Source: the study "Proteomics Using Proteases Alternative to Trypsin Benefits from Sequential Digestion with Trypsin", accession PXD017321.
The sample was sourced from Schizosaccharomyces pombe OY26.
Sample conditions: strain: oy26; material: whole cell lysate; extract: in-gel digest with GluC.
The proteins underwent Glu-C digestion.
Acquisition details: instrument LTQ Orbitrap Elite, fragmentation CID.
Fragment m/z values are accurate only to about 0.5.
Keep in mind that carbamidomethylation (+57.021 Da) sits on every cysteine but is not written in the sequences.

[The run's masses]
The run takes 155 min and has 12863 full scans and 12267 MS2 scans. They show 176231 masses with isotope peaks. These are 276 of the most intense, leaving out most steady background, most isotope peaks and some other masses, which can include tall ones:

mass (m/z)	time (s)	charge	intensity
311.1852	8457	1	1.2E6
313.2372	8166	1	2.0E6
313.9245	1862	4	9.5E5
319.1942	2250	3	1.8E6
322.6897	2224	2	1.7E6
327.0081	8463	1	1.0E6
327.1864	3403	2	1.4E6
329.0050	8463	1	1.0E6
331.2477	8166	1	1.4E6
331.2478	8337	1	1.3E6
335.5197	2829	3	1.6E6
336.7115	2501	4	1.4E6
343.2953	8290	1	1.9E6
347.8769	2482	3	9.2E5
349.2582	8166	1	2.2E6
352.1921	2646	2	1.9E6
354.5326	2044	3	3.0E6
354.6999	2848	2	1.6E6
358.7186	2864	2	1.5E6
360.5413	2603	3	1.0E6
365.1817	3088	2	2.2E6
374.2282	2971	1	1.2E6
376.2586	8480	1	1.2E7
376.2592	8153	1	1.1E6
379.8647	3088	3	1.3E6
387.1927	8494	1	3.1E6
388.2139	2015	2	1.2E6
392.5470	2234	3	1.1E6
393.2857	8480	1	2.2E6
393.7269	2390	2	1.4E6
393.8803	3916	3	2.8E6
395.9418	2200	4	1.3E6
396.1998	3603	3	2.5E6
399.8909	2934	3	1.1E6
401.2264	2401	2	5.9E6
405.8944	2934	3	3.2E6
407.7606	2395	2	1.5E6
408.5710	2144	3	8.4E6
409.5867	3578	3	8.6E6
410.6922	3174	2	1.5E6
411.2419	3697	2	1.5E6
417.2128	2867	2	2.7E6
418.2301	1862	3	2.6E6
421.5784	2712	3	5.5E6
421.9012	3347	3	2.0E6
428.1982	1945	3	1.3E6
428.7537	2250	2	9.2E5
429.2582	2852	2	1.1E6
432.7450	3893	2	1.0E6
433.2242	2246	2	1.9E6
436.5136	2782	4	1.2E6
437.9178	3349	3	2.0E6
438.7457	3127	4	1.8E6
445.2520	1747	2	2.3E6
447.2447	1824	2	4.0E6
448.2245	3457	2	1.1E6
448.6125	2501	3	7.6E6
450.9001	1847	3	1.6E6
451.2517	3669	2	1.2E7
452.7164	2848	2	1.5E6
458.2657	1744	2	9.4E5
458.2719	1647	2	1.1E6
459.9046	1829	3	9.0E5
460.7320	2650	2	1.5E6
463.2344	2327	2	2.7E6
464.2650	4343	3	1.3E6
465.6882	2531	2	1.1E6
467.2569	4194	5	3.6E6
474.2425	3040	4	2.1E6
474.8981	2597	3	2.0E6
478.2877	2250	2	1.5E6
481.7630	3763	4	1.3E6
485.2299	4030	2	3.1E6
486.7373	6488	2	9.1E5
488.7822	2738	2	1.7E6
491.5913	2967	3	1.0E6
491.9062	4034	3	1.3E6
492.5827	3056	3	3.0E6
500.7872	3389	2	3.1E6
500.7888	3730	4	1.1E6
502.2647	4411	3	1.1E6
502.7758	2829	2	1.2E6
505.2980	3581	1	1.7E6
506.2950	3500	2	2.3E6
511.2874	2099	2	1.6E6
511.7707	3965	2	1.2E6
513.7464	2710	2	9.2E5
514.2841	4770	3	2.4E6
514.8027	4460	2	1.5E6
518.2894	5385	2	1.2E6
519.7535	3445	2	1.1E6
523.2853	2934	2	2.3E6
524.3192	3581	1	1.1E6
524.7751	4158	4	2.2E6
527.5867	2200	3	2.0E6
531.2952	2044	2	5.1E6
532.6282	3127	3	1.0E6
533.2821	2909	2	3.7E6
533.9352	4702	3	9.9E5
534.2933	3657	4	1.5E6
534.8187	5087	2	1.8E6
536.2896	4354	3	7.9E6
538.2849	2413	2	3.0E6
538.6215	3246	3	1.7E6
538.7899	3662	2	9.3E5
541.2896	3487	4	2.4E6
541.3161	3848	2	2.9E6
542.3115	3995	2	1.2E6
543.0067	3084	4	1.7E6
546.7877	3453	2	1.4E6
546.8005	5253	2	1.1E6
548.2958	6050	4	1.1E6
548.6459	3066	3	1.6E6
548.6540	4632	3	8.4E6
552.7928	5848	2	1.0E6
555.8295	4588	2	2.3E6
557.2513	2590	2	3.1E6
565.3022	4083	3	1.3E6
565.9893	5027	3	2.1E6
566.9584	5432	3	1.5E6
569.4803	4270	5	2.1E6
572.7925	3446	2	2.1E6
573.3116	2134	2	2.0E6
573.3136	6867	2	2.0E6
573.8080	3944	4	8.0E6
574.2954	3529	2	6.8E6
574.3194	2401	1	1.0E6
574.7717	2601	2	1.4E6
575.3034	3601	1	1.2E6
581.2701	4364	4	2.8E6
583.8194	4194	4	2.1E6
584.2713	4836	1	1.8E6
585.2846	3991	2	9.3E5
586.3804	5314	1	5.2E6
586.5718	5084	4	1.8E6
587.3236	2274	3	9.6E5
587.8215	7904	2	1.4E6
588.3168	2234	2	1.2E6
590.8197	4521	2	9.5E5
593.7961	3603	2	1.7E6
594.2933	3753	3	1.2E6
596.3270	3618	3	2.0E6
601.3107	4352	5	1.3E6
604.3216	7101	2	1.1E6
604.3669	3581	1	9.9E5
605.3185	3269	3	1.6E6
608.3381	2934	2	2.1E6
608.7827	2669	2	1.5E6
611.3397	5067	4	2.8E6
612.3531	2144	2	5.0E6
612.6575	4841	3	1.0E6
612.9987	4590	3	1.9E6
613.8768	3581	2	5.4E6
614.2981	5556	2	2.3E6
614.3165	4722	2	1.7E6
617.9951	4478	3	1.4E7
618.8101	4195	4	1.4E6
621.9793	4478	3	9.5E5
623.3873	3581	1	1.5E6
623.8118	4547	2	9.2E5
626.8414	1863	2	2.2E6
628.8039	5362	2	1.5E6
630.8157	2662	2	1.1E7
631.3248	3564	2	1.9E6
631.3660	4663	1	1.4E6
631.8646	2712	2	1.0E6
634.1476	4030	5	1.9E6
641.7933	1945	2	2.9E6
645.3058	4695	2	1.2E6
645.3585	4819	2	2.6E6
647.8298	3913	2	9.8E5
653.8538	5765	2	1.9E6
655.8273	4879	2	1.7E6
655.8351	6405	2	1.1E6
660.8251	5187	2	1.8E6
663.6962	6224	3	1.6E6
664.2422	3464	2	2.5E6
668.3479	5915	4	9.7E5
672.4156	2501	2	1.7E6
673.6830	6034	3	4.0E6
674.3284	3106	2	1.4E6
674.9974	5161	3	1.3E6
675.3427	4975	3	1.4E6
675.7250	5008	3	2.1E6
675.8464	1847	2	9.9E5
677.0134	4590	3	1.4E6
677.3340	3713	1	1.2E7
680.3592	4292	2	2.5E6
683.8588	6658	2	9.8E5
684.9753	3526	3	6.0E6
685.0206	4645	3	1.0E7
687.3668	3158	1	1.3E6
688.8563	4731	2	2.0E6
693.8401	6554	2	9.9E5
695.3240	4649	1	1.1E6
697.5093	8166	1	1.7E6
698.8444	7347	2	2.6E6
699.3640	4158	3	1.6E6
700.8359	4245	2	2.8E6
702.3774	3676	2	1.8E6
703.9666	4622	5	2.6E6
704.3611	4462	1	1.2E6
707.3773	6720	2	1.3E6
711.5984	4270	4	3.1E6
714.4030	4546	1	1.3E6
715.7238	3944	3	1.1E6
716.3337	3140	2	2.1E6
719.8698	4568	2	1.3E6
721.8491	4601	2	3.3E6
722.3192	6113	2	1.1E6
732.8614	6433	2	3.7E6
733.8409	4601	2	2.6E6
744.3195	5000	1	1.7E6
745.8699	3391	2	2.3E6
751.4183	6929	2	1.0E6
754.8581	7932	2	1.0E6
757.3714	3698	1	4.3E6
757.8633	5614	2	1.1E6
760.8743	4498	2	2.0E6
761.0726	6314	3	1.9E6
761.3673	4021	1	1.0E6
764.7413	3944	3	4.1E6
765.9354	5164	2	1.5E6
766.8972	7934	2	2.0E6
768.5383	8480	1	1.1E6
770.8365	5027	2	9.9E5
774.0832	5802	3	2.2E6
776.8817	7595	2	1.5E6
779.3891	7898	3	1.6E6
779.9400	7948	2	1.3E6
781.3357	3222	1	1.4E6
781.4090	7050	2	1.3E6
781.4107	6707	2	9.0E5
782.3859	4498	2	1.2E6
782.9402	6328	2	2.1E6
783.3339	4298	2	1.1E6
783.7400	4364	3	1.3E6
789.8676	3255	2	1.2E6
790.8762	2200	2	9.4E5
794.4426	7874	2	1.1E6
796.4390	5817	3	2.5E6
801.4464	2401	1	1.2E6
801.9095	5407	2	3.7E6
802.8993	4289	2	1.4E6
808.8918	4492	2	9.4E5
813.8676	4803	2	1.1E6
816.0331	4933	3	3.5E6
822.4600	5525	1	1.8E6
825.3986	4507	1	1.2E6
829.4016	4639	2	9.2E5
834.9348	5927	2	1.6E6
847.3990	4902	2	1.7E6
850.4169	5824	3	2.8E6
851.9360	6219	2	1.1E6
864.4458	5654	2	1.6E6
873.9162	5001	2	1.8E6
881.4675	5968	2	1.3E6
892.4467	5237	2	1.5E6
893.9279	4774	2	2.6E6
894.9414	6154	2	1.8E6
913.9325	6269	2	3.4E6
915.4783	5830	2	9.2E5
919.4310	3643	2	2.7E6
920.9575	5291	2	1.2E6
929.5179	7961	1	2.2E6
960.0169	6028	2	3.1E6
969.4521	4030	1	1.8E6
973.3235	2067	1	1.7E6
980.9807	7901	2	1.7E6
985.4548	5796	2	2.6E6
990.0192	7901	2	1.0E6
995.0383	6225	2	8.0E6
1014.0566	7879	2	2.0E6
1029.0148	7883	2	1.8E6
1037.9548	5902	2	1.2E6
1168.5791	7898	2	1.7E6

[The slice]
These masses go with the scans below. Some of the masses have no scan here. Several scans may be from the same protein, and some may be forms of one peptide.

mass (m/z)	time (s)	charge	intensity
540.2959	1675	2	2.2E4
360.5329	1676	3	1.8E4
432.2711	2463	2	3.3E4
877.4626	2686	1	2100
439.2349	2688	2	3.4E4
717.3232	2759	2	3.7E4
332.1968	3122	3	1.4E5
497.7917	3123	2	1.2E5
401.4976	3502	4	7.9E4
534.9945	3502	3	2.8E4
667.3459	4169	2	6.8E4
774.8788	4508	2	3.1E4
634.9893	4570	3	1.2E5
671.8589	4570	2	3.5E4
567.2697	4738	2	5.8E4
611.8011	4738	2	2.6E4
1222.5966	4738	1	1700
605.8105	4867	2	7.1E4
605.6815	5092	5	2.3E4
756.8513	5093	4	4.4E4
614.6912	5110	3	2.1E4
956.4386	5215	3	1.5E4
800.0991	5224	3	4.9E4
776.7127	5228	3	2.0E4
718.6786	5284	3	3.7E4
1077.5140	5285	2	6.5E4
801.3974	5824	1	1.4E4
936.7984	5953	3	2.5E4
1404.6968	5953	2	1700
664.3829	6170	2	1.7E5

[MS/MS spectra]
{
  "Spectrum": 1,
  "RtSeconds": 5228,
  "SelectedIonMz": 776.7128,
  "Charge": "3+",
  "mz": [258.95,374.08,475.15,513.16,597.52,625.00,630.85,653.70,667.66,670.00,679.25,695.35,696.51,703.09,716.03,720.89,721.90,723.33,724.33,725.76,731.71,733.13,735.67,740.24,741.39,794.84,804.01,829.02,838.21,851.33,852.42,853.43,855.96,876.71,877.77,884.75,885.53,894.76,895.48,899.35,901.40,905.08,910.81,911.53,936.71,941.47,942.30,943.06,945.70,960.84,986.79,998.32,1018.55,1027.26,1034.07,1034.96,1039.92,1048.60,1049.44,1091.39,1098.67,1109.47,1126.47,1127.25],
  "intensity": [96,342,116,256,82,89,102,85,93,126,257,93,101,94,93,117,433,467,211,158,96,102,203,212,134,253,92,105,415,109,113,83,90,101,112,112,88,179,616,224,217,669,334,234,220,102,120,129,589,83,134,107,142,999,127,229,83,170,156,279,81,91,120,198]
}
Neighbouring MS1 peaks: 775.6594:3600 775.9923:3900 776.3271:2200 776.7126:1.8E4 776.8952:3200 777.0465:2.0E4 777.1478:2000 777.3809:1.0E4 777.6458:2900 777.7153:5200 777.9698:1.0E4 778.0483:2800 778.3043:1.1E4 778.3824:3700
Peak assignments: 723.33 = y12²⁺, 720.89 = b13²⁺, 838.21 = b15²⁺ +FS, 945.70 = b17²⁺ +NT, 1027.26 = b18²⁺ +Y, 1091.39 = b19²⁺ +Q, 630.85 = y10²⁺ or b17³⁺
Best hit: RATNNLVDLATDRFSNTYQE
Assignment confidence: 0.99
Source protein: Protein sey1 (sey1, Q9UTE0)

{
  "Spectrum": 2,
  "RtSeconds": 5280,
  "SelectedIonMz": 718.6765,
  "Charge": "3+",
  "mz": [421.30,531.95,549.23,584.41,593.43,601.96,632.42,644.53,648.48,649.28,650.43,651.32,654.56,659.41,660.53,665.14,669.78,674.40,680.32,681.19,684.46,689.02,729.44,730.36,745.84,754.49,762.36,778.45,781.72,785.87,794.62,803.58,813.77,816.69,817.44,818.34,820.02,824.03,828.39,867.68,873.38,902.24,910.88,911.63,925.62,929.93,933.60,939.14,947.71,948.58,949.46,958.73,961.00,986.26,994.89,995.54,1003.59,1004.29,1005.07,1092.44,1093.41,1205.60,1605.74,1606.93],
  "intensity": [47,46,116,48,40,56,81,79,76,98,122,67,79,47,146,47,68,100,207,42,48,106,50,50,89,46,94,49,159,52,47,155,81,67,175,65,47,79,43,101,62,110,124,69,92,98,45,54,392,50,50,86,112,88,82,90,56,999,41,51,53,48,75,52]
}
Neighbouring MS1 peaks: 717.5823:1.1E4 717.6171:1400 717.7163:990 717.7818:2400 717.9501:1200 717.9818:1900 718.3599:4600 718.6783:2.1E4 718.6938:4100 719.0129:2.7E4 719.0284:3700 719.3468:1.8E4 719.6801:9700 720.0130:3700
Peak assignments: 549.23 = y4, 648.48 = y5 +V, 689.02 = y12²⁺, 745.84 = y13²⁺ +N, 781.72 = y14²⁺ +A, 910.88 = y17²⁺ +STA, 593.43 = b6, 778.45 = b8 +AN, 1605.74 = b16, 803.58 = b16²⁺, 947.71 = b18²⁺ +KC, 1004.29 = b19²⁺ +I, 994.89 = b19-H2O²⁺, 680.32 = y12-NH3²⁺ or y12-H2O²⁺, 867.68 = b17²⁺ or y16²⁺, 1606.93 = b16 isotope
Best hit: AYVSTAANPITDACAVKCIE
Assignment confidence: 0.99
Source protein: Alcohol dehydrogenase 4 (adh4, Q09669)

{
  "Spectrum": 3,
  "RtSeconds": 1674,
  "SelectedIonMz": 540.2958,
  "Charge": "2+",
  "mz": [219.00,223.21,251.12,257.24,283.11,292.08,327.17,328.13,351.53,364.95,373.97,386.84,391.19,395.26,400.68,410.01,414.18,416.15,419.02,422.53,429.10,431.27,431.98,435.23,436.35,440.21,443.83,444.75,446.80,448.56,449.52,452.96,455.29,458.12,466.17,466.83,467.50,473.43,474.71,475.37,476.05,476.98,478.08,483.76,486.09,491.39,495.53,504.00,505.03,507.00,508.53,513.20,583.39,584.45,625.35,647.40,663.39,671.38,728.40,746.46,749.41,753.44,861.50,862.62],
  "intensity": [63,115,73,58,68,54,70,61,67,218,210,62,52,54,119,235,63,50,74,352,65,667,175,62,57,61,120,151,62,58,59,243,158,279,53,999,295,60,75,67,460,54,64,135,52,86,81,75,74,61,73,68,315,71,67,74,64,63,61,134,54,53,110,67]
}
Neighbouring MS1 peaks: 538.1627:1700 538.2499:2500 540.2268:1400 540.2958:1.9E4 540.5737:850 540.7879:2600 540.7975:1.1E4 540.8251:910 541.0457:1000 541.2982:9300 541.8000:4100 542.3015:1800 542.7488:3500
Peak assignments: 219.00 = y2 +AE, 625.35 = y5 +KYD, 753.44 = y6 +K, 483.76 = y8²⁺ +GR, 327.17 = b3 +IGR, 455.29 = b4 +K, 583.39 = b5 +K, 746.46 = b6 +Y, 373.97 = b6²⁺, 861.50 = b7 +D, 431.27 = b7²⁺, 466.83 = b8²⁺ +A, 728.40 = b6-H2O, 584.45 = b5 isotope, 862.62 = b7 isotope
Best hit: IGRKKYDAE
Assignment confidence: 0.99
Source protein: Phosphoribosylglycinamide formyltransferase (ade5, Q9UUK7)

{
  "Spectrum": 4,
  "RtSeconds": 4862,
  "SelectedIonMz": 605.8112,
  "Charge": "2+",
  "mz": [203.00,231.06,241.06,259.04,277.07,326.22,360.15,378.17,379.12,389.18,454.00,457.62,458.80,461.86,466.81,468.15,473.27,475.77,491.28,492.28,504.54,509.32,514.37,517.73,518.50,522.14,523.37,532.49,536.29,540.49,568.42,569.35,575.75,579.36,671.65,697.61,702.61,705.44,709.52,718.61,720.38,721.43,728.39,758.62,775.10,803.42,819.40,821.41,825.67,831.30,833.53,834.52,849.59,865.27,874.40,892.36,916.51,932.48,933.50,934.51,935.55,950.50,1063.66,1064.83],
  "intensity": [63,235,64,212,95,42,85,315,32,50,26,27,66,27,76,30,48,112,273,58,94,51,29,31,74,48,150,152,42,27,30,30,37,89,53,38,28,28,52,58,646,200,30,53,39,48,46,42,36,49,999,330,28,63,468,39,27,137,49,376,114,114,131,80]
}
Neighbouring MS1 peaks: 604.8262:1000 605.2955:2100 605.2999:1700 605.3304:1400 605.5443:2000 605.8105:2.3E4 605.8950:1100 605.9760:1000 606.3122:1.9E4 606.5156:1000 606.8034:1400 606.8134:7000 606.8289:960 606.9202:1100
Peak assignments: 277.07 = y2 +EE, 378.17 = y3 +T, 491.28 = y4 +I, 389.18 = b3 +MTR, 536.29 = b4 +F, 720.38 = b6 +AI, 833.53 = b7 +I, 934.51 = b8 +T, 1063.66 = b9 +E, 532.49 = b9²⁺, 259.04 = y2-H2O, 360.15 = y3-H2O, 473.27 = y4-H2O, 916.51 = b8-H2O, 579.36 = a5, 379.12 = y3 isotope, 492.28 = y4 isotope, 721.43 = b6 isotope, 834.52 = b7 isotope, 935.55 = b8 isotope, 1064.83 = b9 isotope
Best hit: MTRFAIITEE
Assignment confidence: 0.99
Source protein: Alcohol dehydrogenase 4 (adh4, Q09669)

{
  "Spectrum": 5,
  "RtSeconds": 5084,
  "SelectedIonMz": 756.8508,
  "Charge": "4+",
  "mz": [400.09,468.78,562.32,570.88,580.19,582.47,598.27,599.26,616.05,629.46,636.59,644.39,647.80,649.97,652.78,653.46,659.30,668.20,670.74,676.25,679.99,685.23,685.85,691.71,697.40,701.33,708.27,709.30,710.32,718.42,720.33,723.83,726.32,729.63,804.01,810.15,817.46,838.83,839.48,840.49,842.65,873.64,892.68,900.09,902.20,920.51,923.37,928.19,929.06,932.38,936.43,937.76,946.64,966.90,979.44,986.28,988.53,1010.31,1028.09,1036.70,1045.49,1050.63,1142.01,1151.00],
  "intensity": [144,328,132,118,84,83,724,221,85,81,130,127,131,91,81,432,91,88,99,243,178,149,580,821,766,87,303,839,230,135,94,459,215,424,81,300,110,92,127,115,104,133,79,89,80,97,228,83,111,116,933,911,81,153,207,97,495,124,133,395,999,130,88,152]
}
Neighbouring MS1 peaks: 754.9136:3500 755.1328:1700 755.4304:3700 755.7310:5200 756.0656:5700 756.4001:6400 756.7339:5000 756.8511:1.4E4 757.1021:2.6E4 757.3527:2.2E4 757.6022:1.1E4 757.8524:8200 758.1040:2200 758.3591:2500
Peak assignments: 400.09 = y3 +HDE, 598.27 = y5 +PT, 726.32 = y6 +Q, 839.48 = y7 +I, 936.43 = y8 +P, 468.78 = y8²⁺, 1050.63 = y9 +N, 720.33 = y13²⁺, 718.42 = b6, 817.46 = b7 +V, 932.38 = b8 +D, 570.88 = b10²⁺ +HA, 636.59 = b11²⁺ +M, 873.64 = b15²⁺, 902.20 = b16²⁺ +G, 937.76 = b17²⁺ +A, 697.40 = b19³⁺ +TN, 729.63 = b20³⁺ +P, 810.15 = b22³⁺ +IQ, 701.33 = b6-NH3, 892.68 = b16-H2O²⁺, 599.26 = y5 isotope
Best hit: KDFDVLVDHAMKDACGATNPIQPTHDE
Assignment confidence: 0.99
Source protein: Alcohol dehydrogenase 4 (adh4, Q09669)

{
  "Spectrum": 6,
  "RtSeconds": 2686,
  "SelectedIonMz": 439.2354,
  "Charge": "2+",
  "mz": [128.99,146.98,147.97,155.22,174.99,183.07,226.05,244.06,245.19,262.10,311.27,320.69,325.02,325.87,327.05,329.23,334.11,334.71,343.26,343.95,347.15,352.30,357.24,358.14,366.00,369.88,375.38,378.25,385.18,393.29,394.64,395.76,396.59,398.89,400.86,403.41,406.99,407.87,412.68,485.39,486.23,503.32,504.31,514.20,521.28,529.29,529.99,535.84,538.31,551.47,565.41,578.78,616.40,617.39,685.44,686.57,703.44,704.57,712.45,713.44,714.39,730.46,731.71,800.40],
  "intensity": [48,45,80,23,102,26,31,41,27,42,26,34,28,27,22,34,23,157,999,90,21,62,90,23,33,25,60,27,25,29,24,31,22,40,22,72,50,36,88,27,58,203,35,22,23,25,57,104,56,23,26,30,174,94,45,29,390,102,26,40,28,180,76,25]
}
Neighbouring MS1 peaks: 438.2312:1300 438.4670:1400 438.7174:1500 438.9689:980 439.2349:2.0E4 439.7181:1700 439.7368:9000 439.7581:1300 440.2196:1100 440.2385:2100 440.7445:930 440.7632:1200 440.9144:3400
Peak assignments: 703.44 = y6, 174.99 = b2 +SS, 730.46 = b7, 685.44 = y6-H2O, 343.26 = y6-H2O²⁺, 712.45 = b7-H2O, 713.44 = b7-NH3, 357.24 = b4-H2O or y3-H2O, 503.32 = y4 or b5, 616.40 = y5 or b6, 704.57 = y6 isotope
Best hit: SSSIKINE
Assignment confidence: 0.99
Source protein: Protein sey1 (sey1, Q9UTE0)

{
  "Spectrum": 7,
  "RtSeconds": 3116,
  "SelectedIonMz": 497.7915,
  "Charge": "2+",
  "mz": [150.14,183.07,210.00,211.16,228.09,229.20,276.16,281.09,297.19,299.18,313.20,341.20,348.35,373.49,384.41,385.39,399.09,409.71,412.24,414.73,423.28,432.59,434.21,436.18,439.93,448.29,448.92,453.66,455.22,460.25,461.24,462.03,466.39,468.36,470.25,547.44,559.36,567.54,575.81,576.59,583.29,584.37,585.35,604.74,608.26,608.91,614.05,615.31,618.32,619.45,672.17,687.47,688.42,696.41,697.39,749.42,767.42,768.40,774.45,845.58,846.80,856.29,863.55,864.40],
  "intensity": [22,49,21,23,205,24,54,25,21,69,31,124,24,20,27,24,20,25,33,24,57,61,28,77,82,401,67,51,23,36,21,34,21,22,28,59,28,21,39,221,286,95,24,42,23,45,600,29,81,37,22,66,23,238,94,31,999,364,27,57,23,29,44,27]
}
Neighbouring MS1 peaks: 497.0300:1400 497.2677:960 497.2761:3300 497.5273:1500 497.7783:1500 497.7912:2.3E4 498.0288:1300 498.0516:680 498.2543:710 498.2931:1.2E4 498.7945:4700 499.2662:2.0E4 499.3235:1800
Peak assignments: 150.14 = y1 +M, 436.18 = y4 +KSA, 583.29 = y5 +F, 696.41 = y6 +I, 767.42 = y7 +A, 448.29 = y8²⁺ +K, 228.09 = b2 +VK, 299.18 = b3 +A, 412.24 = b4 +I, 559.36 = b5 +F, 687.47 = b6 +K, 774.45 = b7 +S, 845.58 = b8 +A, 749.42 = y7-H2O, 211.16 = b2-NH3, 584.37 = y5 isotope, 688.42 = b6 isotope, 697.39 = y6 isotope, 768.40 = y7 isotope
Best hit: VKAIFKSAM
Assignment confidence: 0.99
Source protein: Alcohol dehydrogenase 4 (adh4, Q09669)

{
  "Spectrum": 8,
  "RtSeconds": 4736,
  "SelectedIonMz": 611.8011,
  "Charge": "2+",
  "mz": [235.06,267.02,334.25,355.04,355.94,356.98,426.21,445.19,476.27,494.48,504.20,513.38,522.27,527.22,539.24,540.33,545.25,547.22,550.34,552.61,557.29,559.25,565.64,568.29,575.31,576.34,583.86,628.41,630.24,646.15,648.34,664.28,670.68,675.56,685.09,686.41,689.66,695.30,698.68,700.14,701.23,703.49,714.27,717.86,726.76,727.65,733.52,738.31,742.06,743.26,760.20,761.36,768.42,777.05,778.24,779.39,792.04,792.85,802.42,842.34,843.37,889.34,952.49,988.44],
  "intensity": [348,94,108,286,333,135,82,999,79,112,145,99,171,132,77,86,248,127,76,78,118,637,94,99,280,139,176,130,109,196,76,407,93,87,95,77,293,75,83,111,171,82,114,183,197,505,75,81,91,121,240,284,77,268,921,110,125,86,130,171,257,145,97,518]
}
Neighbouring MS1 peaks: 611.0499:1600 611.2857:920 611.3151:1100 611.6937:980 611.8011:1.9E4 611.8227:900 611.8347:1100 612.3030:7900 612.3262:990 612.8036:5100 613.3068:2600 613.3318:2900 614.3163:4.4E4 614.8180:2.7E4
Peak assignments: 445.19 = y4, 559.25 = y5 +N, 630.24 = y6 +A, 701.23 = y7 +A, 802.42 = y8 +T, 889.34 = y9 +S, 988.44 = y10 +V, 334.25 = b3 +AYV, 522.27 = b5 +ST, 664.28 = b7 +AA, 778.24 = b8 +N, 504.20 = b5-H2O, 575.31 = b6-H2O, 235.06 = y2 or b2, 576.34 = b6-H2O isotope, 779.39 = b8 isotope
Best hit: AYVSTAANPITD
Assignment confidence: 0.99
Source protein: Alcohol dehydrogenase 4 (adh4, Q09669)

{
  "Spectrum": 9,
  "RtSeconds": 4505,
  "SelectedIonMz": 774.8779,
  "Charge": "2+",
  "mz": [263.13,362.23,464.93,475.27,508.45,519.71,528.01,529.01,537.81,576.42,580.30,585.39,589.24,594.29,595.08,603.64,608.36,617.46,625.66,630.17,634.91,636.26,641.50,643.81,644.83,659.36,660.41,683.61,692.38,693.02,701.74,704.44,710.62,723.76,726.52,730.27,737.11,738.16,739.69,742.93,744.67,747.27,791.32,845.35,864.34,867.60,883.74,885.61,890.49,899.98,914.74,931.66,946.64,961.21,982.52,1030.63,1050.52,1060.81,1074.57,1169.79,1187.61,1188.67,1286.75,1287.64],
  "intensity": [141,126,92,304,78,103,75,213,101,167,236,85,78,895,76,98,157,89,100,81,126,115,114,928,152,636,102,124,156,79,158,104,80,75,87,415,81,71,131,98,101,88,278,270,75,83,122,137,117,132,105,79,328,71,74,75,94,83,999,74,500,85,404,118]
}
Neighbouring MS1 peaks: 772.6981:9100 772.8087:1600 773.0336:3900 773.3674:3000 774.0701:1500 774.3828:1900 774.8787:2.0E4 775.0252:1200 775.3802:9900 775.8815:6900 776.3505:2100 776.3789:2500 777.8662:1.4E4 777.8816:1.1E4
Peak assignments: 263.13 = y2 +DE, 362.23 = y3 +V, 475.27 = y4 +I, 704.44 = y6 +TQ, 791.32 = y7 +S, 890.49 = y8 +V, 710.62 = y13²⁺, 659.36 = b6, 845.35 = b8 +VS, 946.64 = b9 +T, 1074.57 = b10 +Q, 537.81 = b10²⁺, 1187.61 = b11 +I, 594.29 = b11²⁺, 1286.75 = b12 +V, 643.81 = b12²⁺, 1169.79 = b11-H2O, 585.39 = y5-H2O or b11-H2O²⁺, 660.41 = b6 isotope, 1188.67 = b11 isotope, 1287.64 = b12 isotope
Best hit: (ac)-STASNRVSTQIVDE
Assignment confidence: 0.99
Source protein: Protein sey1 (sey1, Q9UTE0)

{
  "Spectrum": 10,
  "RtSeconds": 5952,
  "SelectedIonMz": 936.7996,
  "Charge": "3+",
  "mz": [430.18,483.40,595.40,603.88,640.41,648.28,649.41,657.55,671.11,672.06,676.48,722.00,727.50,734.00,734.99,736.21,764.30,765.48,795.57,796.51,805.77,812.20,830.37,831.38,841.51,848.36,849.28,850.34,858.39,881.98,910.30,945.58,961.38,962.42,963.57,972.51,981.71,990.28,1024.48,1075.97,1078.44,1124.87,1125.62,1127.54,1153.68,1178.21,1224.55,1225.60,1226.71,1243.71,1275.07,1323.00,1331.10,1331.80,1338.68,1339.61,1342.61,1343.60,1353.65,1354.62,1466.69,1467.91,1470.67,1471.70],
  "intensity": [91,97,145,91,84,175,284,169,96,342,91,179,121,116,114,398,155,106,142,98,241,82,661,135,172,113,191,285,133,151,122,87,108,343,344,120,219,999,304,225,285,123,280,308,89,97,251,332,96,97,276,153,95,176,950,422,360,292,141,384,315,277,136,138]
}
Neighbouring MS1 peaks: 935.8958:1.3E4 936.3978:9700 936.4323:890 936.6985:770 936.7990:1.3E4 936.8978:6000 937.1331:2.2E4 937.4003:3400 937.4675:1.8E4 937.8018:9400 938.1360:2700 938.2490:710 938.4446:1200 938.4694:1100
Peak assignments: 830.37 = y8, 1127.54 = y11 +PTV, 1338.68 = y13 +PN, 1466.69 = y14 +Q, 1243.71 = b11, 1342.61 = b12 +V, 672.06 = b12²⁺, 1470.67 = b13 +Q, 736.21 = b13²⁺, 841.51 = b15²⁺ +PN, 990.28 = b18²⁺ +PTV, 1275.07 = b24²⁺, 1224.55 = y12-NH3, 1225.60 = b11-H2O, 430.18 = a4, 1075.97 = y20²⁺ or b20²⁺, 1331.10 = b25²⁺ or y25-H2O²⁺, 831.38 = y8 isotope, 1226.71 = b11-H2O isotope, 1339.61 = y13 isotope, 1343.60 = b12 isotope, 1471.70 = b13 isotope
Best hit: EQSITVHLYDGVQPNPTVGNVNQGLE
Assignment confidence: 0.90
Source protein: Alcohol dehydrogenase 4 (adh4, Q09669)

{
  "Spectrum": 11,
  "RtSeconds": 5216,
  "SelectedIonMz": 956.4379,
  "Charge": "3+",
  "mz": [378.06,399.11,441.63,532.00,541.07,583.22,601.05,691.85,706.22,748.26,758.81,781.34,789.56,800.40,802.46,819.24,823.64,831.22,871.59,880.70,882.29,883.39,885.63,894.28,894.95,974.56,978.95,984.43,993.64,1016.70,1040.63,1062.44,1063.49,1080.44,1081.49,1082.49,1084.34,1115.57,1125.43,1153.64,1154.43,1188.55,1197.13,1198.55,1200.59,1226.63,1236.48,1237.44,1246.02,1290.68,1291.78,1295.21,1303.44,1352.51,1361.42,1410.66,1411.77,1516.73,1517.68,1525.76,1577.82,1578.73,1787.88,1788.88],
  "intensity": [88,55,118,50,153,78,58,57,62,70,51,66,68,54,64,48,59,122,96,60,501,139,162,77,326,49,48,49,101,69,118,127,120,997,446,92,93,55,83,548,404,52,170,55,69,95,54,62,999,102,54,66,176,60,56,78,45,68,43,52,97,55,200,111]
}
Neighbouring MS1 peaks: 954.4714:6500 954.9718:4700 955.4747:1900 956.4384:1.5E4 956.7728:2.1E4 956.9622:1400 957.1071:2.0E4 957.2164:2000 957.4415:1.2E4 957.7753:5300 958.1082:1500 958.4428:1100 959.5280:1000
Peak assignments: 399.11 = y3 +HNE, 583.22 = y5 +AI, 882.29 = y8 +PSD, 441.63 = y8²⁺, 1080.44 = y10 +PT, 541.07 = y10²⁺, 1290.68 = y12 +PI, 1516.73 = y14 +PE, 758.81 = y14²⁺, 823.64 = y15²⁺ +E, 1040.63 = y19²⁺, 1153.64 = y21²⁺ +PE, 1197.13 = y22²⁺ +S, 1246.02 = y23²⁺ +P, 831.22 = y23³⁺, 1303.44 = y24²⁺ +D, 378.06 = b3 +FDD, 1125.43 = b10, 1577.82 = b14, 789.56 = b14²⁺, 1787.88 = b16 +PI, 993.64 = b18²⁺ +PT, 1062.44 = y10-H2O, 885.63 = b16-H2O²⁺, 883.39 = y8 isotope, 1081.49 = y10 isotope, 1291.78 = y12 isotope, 1517.68 = y14 isotope, 1578.73 = b14 isotope, 1788.88 = b16 isotope
Best hit: FDDPSPETVHPEPEPIPTPSDAIHNE
Assignment confidence: 0.99
Source protein: Translation initiation factor eIF2B subunit alpha (gcn3, Q9USP0)

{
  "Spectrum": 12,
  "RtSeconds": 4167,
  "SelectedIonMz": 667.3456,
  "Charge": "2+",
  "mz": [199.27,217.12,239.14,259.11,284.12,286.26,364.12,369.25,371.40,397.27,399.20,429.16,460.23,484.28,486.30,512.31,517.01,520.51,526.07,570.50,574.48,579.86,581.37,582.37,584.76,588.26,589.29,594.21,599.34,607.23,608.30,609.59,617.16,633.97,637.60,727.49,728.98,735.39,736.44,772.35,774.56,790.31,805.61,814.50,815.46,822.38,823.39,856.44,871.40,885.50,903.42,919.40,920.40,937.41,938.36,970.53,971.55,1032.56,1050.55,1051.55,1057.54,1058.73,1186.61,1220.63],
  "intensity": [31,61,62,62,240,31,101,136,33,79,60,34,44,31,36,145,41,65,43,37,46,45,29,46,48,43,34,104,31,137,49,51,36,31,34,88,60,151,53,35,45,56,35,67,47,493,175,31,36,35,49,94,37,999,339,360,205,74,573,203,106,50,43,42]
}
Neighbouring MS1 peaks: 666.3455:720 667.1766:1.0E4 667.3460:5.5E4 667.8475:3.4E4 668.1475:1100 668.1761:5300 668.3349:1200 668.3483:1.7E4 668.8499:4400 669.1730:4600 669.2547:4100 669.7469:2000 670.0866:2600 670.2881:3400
Peak assignments: 364.12 = y3 +SEE, 607.23 = y6 +SGV, 735.39 = y7 +K, 822.38 = y8 +S, 937.41 = y9 +D, 1050.55 = y10 +I, 1220.63 = y12 +GI, 284.12 = b3 +LGI, 397.27 = b4 +I, 512.31 = b5 +D, 599.34 = b6 +S, 727.49 = b7 +K, 814.50 = b8 +S, 871.40 = b9 +G, 970.53 = b10 +V, 1057.54 = b11 +S, 1186.61 = b12 +E, 259.11 = y2-H2O, 919.40 = y9-H2O, 1032.56 = y10-H2O, 581.37 = b6-H2O, 369.25 = a4, 484.28 = a5, 608.30 = y6 isotope, 736.44 = y7 isotope, 823.39 = y8 isotope, 938.36 = y9 isotope, 971.55 = b10 isotope, 1051.55 = y10 isotope, 1058.73 = b11 isotope
Best hit: LGIIDSKSGVSEE
Assignment confidence: 0.99
Source protein: Translation initiation factor eIF2B subunit alpha (gcn3, Q9USP0)

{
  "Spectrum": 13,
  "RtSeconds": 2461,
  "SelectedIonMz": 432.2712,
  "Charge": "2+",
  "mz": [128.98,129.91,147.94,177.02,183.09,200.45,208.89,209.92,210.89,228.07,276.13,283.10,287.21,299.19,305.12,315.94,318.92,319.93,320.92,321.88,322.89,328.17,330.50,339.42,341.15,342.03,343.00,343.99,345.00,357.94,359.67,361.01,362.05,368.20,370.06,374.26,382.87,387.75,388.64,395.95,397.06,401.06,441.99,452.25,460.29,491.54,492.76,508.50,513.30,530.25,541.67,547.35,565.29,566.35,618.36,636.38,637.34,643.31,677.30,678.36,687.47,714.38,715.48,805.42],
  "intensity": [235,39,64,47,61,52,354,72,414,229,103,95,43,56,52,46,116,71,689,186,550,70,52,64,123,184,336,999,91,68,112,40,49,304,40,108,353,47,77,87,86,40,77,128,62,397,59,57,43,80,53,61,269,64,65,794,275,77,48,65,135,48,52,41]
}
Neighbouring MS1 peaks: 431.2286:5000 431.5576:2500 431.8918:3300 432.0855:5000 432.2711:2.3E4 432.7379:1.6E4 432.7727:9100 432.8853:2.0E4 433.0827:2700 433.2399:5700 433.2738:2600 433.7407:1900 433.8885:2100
Compared with scan 7, this peptide measures about 131.04 Da lighter. The peaks in common include that scan's b2, b3 and b6. Moved by the same mass, divided by the ion's charge: scan 7's y4 to 305.12 (y3 here), y5 to 452.25 (y4 here), y6 to 565.29 (y5 here), y7 to 636.38 (y6 here), y8²⁺ to 382.87 (y7²⁺ here).
Peak assignments: 177.02 = y2 +SA, 305.12 = y3 +K, 452.25 = y4 +F, 565.29 = y5 +I, 283.10 = y5²⁺, 636.38 = y6 +A, 318.92 = y6²⁺, 382.87 = y7²⁺ +K, 228.07 = b2 +VK, 299.19 = b3 +A, 687.47 = b6 +IFK, 287.21 = y3-H2O, 547.35 = y5-H2O, 618.36 = y6-H2O, 566.35 = y5 isotope, 637.34 = y6 isotope
Best hit: VKAIFKSA
Assignment confidence: 0.99
Source protein: Alcohol dehydrogenase 4 (adh4, Q09669)

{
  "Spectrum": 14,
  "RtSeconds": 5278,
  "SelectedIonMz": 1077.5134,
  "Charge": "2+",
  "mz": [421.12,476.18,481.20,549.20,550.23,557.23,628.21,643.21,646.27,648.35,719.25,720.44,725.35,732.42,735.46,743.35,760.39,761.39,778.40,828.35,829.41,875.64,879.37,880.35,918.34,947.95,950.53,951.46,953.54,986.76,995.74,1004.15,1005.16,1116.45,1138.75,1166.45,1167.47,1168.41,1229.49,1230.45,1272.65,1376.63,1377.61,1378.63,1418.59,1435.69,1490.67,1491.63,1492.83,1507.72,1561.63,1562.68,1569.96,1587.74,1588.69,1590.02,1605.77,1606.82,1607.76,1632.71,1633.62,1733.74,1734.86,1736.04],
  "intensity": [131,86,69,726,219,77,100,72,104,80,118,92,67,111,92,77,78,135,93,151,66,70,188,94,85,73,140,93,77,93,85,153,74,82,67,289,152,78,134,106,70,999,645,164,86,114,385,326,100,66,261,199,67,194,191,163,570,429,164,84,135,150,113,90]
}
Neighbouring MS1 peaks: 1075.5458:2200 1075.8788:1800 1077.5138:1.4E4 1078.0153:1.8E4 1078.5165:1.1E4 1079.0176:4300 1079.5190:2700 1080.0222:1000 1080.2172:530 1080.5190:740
Same neutral mass as scan 2, in a different charge state and at about the same time. Shared peaks include scan 2's b8, b16, b19²⁺, y4 and y5.
Peak assignments: 549.20 = y4, 648.35 = y5 +V, 719.25 = y6 +A, 879.37 = y7 +C, 950.53 = y8 +A, 1166.45 = y10 +TD, 1376.63 = y12 +PI, 1490.67 = y13 +N, 1561.63 = y14 +A, 1632.71 = y15 +A, 1733.74 = y16 +T, 778.40 = b8, 1435.69 = b14, 1605.77 = b16 +AV, 1004.15 = b19²⁺ +KCI, 646.27 = b7-H2O, 760.39 = b8-H2O, 761.39 = b8-NH3, 1418.59 = b14-NH3, 1587.74 = b16-H2O, 421.12 = y3 or b4, 550.23 = y4 isotope, 880.35 = y7 isotope, 951.46 = y8 isotope, 1167.47 = y10 isotope, 1377.61 = y12 isotope, 1491.63 = y13 isotope, 1562.68 = y14 isotope, 1606.82 = b16 isotope, 1734.86 = y16 isotope
Best hit: AYVSTAANPITDACAVKCIE
Assignment confidence: 0.99
Source protein: Alcohol dehydrogenase 4 (adh4, Q09669)

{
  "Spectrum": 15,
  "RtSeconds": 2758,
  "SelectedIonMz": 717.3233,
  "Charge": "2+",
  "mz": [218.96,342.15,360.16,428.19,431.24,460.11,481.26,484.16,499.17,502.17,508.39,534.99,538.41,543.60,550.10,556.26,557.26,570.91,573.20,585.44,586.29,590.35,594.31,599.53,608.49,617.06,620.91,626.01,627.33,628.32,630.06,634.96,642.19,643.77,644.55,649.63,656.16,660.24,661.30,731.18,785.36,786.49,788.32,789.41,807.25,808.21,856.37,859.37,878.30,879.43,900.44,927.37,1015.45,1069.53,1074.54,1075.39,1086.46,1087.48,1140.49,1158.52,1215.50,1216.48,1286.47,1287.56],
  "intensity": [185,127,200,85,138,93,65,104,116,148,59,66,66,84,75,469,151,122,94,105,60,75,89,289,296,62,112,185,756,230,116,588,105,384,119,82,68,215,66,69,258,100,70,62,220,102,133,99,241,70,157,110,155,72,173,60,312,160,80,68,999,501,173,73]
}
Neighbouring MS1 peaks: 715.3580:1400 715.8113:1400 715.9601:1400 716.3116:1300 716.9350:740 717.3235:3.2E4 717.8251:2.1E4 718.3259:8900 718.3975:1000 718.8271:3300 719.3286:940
Peak assignments: 218.96 = y2 +AE, 807.25 = y8, 878.30 = y9 +A, 1074.54 = y11 +PV, 360.16 = b4, 556.26 = b6 +PV, 627.33 = b7 +A, 785.36 = b9 +SA, 900.44 = b10 +D, 1015.45 = b11 +D, 508.39 = b11²⁺, 1086.46 = b12 +A, 1215.50 = b13 +E, 1286.47 = b14 +A, 643.77 = b14²⁺, 342.15 = b4-H2O, 538.41 = b6-H2O, 1069.53 = b12-NH3, 557.26 = b6 isotope, 628.32 = b7 isotope, 786.49 = b9 isotope, 808.21 = y8 isotope, 879.43 = y9 isotope, 1075.39 = y11 isotope, 1087.48 = b12 isotope, 1216.48 = b13 isotope
Best hit: KSGSPVASADDAEAE
Assignment confidence: 0.99
Source protein: Protein sey1 (sey1, Q9UTE0)

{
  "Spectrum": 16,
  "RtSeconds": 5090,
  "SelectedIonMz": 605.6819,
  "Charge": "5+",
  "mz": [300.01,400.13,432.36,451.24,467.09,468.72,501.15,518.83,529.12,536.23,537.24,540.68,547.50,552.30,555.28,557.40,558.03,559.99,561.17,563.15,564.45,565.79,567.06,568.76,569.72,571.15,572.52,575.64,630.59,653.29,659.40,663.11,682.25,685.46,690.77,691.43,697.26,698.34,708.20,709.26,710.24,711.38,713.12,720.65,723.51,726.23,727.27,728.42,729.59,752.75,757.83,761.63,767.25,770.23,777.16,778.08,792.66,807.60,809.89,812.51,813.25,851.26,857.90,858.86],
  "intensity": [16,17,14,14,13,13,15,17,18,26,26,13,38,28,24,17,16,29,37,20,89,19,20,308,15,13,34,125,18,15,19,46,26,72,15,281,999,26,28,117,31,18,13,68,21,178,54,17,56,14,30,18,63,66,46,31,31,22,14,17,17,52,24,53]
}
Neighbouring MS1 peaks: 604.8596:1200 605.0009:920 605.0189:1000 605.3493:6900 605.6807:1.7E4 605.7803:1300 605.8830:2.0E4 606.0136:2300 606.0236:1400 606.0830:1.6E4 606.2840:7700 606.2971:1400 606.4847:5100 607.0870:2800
Peak assignments: 726.23 = y6, 757.83 = b13²⁺, 697.26 = b19³⁺, 709.26 = y6-NH3, 710.24 = y6-NH3 isotope, 727.27 = y6 isotope
Best hit: KDFDVLVDHAMKDACGATNPIQPTHDE
Assignment confidence: 0.99
Source protein: Alcohol dehydrogenase 4 (adh4, Q09669)

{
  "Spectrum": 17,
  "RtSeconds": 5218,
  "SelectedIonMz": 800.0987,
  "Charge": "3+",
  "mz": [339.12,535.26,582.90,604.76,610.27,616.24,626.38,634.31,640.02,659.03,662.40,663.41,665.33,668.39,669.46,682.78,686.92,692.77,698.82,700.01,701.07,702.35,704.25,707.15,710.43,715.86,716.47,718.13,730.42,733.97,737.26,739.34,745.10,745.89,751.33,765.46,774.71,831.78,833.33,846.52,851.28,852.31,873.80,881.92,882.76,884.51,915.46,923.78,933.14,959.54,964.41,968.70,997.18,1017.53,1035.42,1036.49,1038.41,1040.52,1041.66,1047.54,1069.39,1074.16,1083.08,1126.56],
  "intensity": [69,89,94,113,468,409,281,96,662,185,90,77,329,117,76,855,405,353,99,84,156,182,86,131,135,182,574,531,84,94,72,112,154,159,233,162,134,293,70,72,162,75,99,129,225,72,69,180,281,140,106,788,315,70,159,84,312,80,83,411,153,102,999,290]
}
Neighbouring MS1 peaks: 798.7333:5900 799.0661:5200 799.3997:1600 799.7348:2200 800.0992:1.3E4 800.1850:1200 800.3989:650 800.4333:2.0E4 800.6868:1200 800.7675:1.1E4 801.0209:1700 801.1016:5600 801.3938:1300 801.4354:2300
Peak assignments: 535.26 = y6, 737.26 = y8 +TT, 851.28 = y9 +N, 964.41 = y10 +I, 1035.42 = y11 +A, 702.35 = b7, 1040.52 = b10 +PQL, 682.78 = b13²⁺ +PLI, 718.13 = b14²⁺ +A, 774.71 = b15²⁺ +I, 831.78 = b16²⁺ +N, 881.92 = b17²⁺ +T, 1047.54 = b21²⁺, 1083.08 = b22²⁺ +A, 1126.56 = b23²⁺ +S, 751.33 = b23³⁺, 833.33 = y9-H2O, 1017.53 = y11-H2O, 852.31 = y9 isotope, 1036.49 = y11 isotope
Best hit: GVDKSSKPQLPLIAINTTAGTASE
Assignment confidence: 0.90
Source protein: Alcohol dehydrogenase 4 (adh4, Q09669)

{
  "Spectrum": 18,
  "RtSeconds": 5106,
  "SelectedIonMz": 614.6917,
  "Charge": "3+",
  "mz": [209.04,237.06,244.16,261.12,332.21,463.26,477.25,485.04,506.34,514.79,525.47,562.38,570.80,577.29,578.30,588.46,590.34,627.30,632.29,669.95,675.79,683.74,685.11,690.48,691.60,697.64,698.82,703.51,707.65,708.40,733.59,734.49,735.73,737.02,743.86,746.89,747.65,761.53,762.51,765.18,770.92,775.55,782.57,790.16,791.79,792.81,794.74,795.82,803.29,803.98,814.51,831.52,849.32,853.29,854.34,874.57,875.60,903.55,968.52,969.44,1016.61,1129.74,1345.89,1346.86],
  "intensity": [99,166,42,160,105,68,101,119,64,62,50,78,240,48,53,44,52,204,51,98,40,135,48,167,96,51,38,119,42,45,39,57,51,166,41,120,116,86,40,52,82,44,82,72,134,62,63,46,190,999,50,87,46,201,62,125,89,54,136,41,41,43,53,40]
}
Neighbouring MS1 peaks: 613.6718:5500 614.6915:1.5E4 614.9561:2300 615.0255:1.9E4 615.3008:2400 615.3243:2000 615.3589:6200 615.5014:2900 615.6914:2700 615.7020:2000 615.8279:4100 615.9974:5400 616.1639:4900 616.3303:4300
Peak assignments: 261.12 = y2 +NK, 477.25 = y4 +TD, 590.34 = y5 +I, 703.51 = y6 +I, 831.52 = y7 +Q, 968.52 = y8 +H, 485.04 = y8²⁺, 577.29 = y10²⁺ +AI, 746.89 = y13²⁺ +LVQ, 803.29 = y14²⁺ +I, 853.29 = y15²⁺ +V, 237.06 = b2 +HV, 463.26 = b4 +IL, 562.38 = b5 +V, 690.48 = b6 +Q, 761.53 = b7 +A, 874.57 = b8 +I, 506.34 = b9²⁺ +H, 570.80 = b10²⁺ +Q, 627.30 = b11²⁺ +I, 683.74 = b12²⁺ +I, 791.79 = b14²⁺ +TD, 244.16 = y2-NH3, 814.51 = y7-NH3, 332.21 = b3-H2O, 782.57 = b14-H2O²⁺, 691.60 = b6 isotope, 762.51 = b7 isotope, 875.60 = b8 isotope, 969.44 = y8 isotope
Best hit: HVILVQAIHQIITDNK
Assignment confidence: 0.99
Source protein: Phosphoribosylglycinamide formyltransferase (ade5, Q9UUK7)

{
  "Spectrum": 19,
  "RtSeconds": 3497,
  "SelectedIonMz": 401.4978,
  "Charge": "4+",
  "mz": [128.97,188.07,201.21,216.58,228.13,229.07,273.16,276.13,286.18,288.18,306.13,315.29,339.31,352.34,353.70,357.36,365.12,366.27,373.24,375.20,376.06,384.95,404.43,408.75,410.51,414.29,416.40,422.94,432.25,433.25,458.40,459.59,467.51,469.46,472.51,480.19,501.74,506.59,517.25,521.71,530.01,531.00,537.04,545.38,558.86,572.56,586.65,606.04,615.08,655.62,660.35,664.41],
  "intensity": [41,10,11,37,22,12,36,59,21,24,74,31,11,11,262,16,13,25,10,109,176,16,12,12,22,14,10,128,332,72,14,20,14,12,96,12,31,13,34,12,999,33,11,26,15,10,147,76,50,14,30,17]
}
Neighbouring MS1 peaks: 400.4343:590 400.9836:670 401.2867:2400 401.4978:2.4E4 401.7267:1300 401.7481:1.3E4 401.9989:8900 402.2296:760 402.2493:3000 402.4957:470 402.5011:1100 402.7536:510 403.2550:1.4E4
Peak assignments: 276.13 = y2 +KE, 375.20 = y3 +V, 432.25 = y4 +G, 216.58 = y4²⁺, 273.16 = y5²⁺ +L, 660.35 = y6 +D, 228.13 = b2 +VK, 366.27 = b6²⁺, 422.94 = b7²⁺ +L, 472.51 = b8²⁺ +V, 530.01 = b9²⁺ +D, 353.70 = b9³⁺, 586.65 = b10²⁺ +L, 615.08 = b11²⁺ +G, 433.25 = y4 isotope
Best hit: VKIRPHLVDLGVKE
Assignment confidence: 0.99
Source protein: Alcohol dehydrogenase 4 (adh4, Q09669)

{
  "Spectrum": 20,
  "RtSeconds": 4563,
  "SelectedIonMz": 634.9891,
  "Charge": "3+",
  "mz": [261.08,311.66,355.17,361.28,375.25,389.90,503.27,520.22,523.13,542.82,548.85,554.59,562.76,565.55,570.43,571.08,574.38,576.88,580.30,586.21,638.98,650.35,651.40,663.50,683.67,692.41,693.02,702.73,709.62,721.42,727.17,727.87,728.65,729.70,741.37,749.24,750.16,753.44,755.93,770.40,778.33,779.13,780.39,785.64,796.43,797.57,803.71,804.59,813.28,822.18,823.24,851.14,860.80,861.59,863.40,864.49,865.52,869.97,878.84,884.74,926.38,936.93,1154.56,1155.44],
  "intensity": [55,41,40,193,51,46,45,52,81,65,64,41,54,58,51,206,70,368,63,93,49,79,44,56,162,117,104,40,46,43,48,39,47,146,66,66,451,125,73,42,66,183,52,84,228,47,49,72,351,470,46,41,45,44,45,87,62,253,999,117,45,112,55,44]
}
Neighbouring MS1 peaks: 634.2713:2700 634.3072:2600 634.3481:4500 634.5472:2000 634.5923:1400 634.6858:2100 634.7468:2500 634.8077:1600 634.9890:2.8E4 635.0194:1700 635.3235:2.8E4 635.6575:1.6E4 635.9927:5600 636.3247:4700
Peak assignments: nothing assigned
Best hit: no reliable match

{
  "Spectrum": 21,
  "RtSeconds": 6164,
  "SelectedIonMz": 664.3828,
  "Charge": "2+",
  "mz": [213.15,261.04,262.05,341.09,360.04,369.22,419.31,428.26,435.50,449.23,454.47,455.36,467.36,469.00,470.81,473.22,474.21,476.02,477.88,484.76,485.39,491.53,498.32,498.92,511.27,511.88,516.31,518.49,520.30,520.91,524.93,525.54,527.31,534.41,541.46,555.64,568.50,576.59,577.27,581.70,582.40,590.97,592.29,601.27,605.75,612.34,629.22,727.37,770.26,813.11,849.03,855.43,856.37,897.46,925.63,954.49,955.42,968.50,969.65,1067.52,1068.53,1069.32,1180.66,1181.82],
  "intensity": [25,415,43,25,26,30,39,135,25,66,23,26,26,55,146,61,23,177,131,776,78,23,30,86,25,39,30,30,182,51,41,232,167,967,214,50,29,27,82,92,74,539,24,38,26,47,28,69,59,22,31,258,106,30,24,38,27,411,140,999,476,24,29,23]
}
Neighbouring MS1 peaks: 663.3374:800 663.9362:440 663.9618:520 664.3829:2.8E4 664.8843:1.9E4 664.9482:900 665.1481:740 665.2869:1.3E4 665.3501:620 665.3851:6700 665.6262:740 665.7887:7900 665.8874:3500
Peak assignments: 261.04 = y2 +LE, 360.04 = y3 +V, 473.22 = y4 +L, 601.27 = y5 +Q, 527.31 = b5, 727.37 = b7 +IS, 855.43 = b8 +Q, 428.26 = b8²⁺, 968.50 = b9 +L, 484.76 = b9²⁺, 1067.52 = b10 +V, 534.41 = b10²⁺, 1180.66 = b11 +L, 590.97 = b11²⁺, 612.34 = a6, 474.21 = y4 isotope, 856.37 = b8 isotope, 969.65 = b9 isotope, 1068.53 = b10 isotope, 1181.82 = b11 isotope
Best hit: AALDRISQLVLE
Assignment confidence: 0.99
Source protein: Alcohol dehydrogenase 4 (adh4, Q09669)

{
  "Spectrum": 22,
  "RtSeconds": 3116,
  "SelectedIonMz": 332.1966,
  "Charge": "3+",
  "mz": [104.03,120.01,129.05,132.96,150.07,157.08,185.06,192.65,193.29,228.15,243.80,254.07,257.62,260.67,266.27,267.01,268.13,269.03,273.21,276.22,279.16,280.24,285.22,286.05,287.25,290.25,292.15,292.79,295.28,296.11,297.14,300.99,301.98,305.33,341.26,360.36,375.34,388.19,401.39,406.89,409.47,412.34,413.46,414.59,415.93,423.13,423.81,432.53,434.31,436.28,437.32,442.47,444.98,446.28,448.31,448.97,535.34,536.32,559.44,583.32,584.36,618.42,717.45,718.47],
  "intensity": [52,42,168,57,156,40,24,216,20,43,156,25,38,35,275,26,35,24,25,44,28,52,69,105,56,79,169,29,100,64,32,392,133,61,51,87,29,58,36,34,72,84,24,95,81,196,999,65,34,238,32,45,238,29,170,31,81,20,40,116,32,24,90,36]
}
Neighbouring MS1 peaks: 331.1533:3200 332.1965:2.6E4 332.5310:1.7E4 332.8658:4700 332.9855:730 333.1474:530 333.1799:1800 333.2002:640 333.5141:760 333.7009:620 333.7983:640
The same neutral mass as scan 7, in a different charge state and at about the same time. The peaks in common include that scan's b2, b4, b5, y1, y4, y5 and y8²⁺.
Peak assignments: 150.07 = y1 +M, 436.28 = y4 +KSA, 583.32 = y5 +F, 292.15 = y5²⁺, 448.31 = y8²⁺ +KAI, 228.15 = b2 +VK, 412.34 = b4 +AI, 559.44 = b5 +F, 280.24 = b5²⁺, 423.13 = b8²⁺ +KSA, 104.03 = imm M, 120.01 = imm F, 413.46 = b4 isotope, 437.32 = y4 isotope, 584.36 = y5 isotope
Best hit: VKAIFKSAM
Assignment confidence: 0.99
Source protein: Alcohol dehydrogenase 4 (adh4, Q09669)

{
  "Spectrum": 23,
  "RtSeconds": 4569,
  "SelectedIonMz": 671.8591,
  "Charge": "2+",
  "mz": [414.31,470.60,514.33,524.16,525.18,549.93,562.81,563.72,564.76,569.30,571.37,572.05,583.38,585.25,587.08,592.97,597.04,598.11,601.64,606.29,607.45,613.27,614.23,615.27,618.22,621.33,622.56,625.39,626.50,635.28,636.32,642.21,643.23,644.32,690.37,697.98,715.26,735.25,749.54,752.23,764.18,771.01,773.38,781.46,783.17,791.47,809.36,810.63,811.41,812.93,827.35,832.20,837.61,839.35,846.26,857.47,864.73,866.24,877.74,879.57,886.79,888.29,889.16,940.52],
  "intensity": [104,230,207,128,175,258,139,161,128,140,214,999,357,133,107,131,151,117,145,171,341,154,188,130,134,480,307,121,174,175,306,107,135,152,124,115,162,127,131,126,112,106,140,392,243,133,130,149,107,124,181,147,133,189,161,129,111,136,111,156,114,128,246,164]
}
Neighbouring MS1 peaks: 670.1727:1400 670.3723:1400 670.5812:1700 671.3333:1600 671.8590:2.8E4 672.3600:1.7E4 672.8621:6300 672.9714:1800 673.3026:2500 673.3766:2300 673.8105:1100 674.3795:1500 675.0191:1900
Peak assignments: nothing assigned
Best hit: no peptide assigned

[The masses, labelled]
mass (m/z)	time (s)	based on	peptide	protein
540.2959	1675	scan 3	IGRKKYDAE	ade5
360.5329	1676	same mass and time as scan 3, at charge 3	IGRKKYDAE	ade5
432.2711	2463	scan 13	VKAIFKSA	adh4
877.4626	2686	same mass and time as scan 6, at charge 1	SSSIKINE	sey1
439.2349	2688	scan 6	SSSIKINE	sey1
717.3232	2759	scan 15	KSGSPVASADDAEAE	sey1
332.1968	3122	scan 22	VKAIFKSAM	adh4
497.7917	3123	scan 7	VKAIFKSAM	adh4
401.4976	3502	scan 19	VKIRPHLVDLGVKE	adh4
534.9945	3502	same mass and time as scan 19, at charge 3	VKIRPHLVDLGVKE	adh4
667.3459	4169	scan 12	LGIIDSKSGVSEE	gcn3
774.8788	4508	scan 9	(ac)-STASNRVSTQIVDE	sey1
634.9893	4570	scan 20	unassigned	-
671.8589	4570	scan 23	unassigned	-
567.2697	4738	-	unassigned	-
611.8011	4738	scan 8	AYVSTAANPITD	adh4
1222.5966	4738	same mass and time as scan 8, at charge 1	AYVSTAANPITD	adh4
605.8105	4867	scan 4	MTRFAIITEE	adh4
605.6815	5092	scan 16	KDFDVLVDHAMKDACGATNPIQPTHDE	adh4
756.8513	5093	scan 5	KDFDVLVDHAMKDACGATNPIQPTHDE	adh4
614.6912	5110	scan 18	HVILVQAIHQIITDNK	ade5
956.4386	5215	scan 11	FDDPSPETVHPEPEPIPTPSDAIHNE	gcn3
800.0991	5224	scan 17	GVDKSSKPQLPLIAINTTAGTASE	adh4
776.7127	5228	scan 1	RATNNLVDLATDRFSNTYQE	sey1
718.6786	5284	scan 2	AYVSTAANPITDACAVKCIE	adh4
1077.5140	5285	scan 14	AYVSTAANPITDACAVKCIE	adh4
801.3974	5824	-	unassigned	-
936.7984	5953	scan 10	EQSITVHLYDGVQPNPTVGNVNQGLE	adh4
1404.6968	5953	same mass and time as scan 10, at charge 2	EQSITVHLYDGVQPNPTVGNVNQGLE	adh4
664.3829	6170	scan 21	AALDRISQLVLE	adh4

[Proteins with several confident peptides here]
- Scans 1, 6, 9 and 15: 4 peptides of Protein sey1 (sey1, Q9UTE0). These scans cover residues 2-15, 399-406, 712-731 and 743-757 of its 762 residues.
- Scans 2, 4, 5, 7, 8, 10, 13, 14, 16, 17, 19, 21 and 22: 10 peptides of Alcohol dehydrogenase 4 (adh4, Q09669). These scans cover residues 100-125, 165-198, 245-264 and 361-422 of its 422 residues.
- Scans 3 and 18: 2 peptides of Phosphoribosylglycinamide formyltransferase (ade5, Q9UUK7). These scans cover residues 73-81 and 192-207 of its 207 residues.
- Scans 11 and 12: 2 peptides of Translation initiation factor eIF2B subunit alpha (gcn3, Q9USP0). These scans cover residues 269-294 and 323-335 of its 341 residues.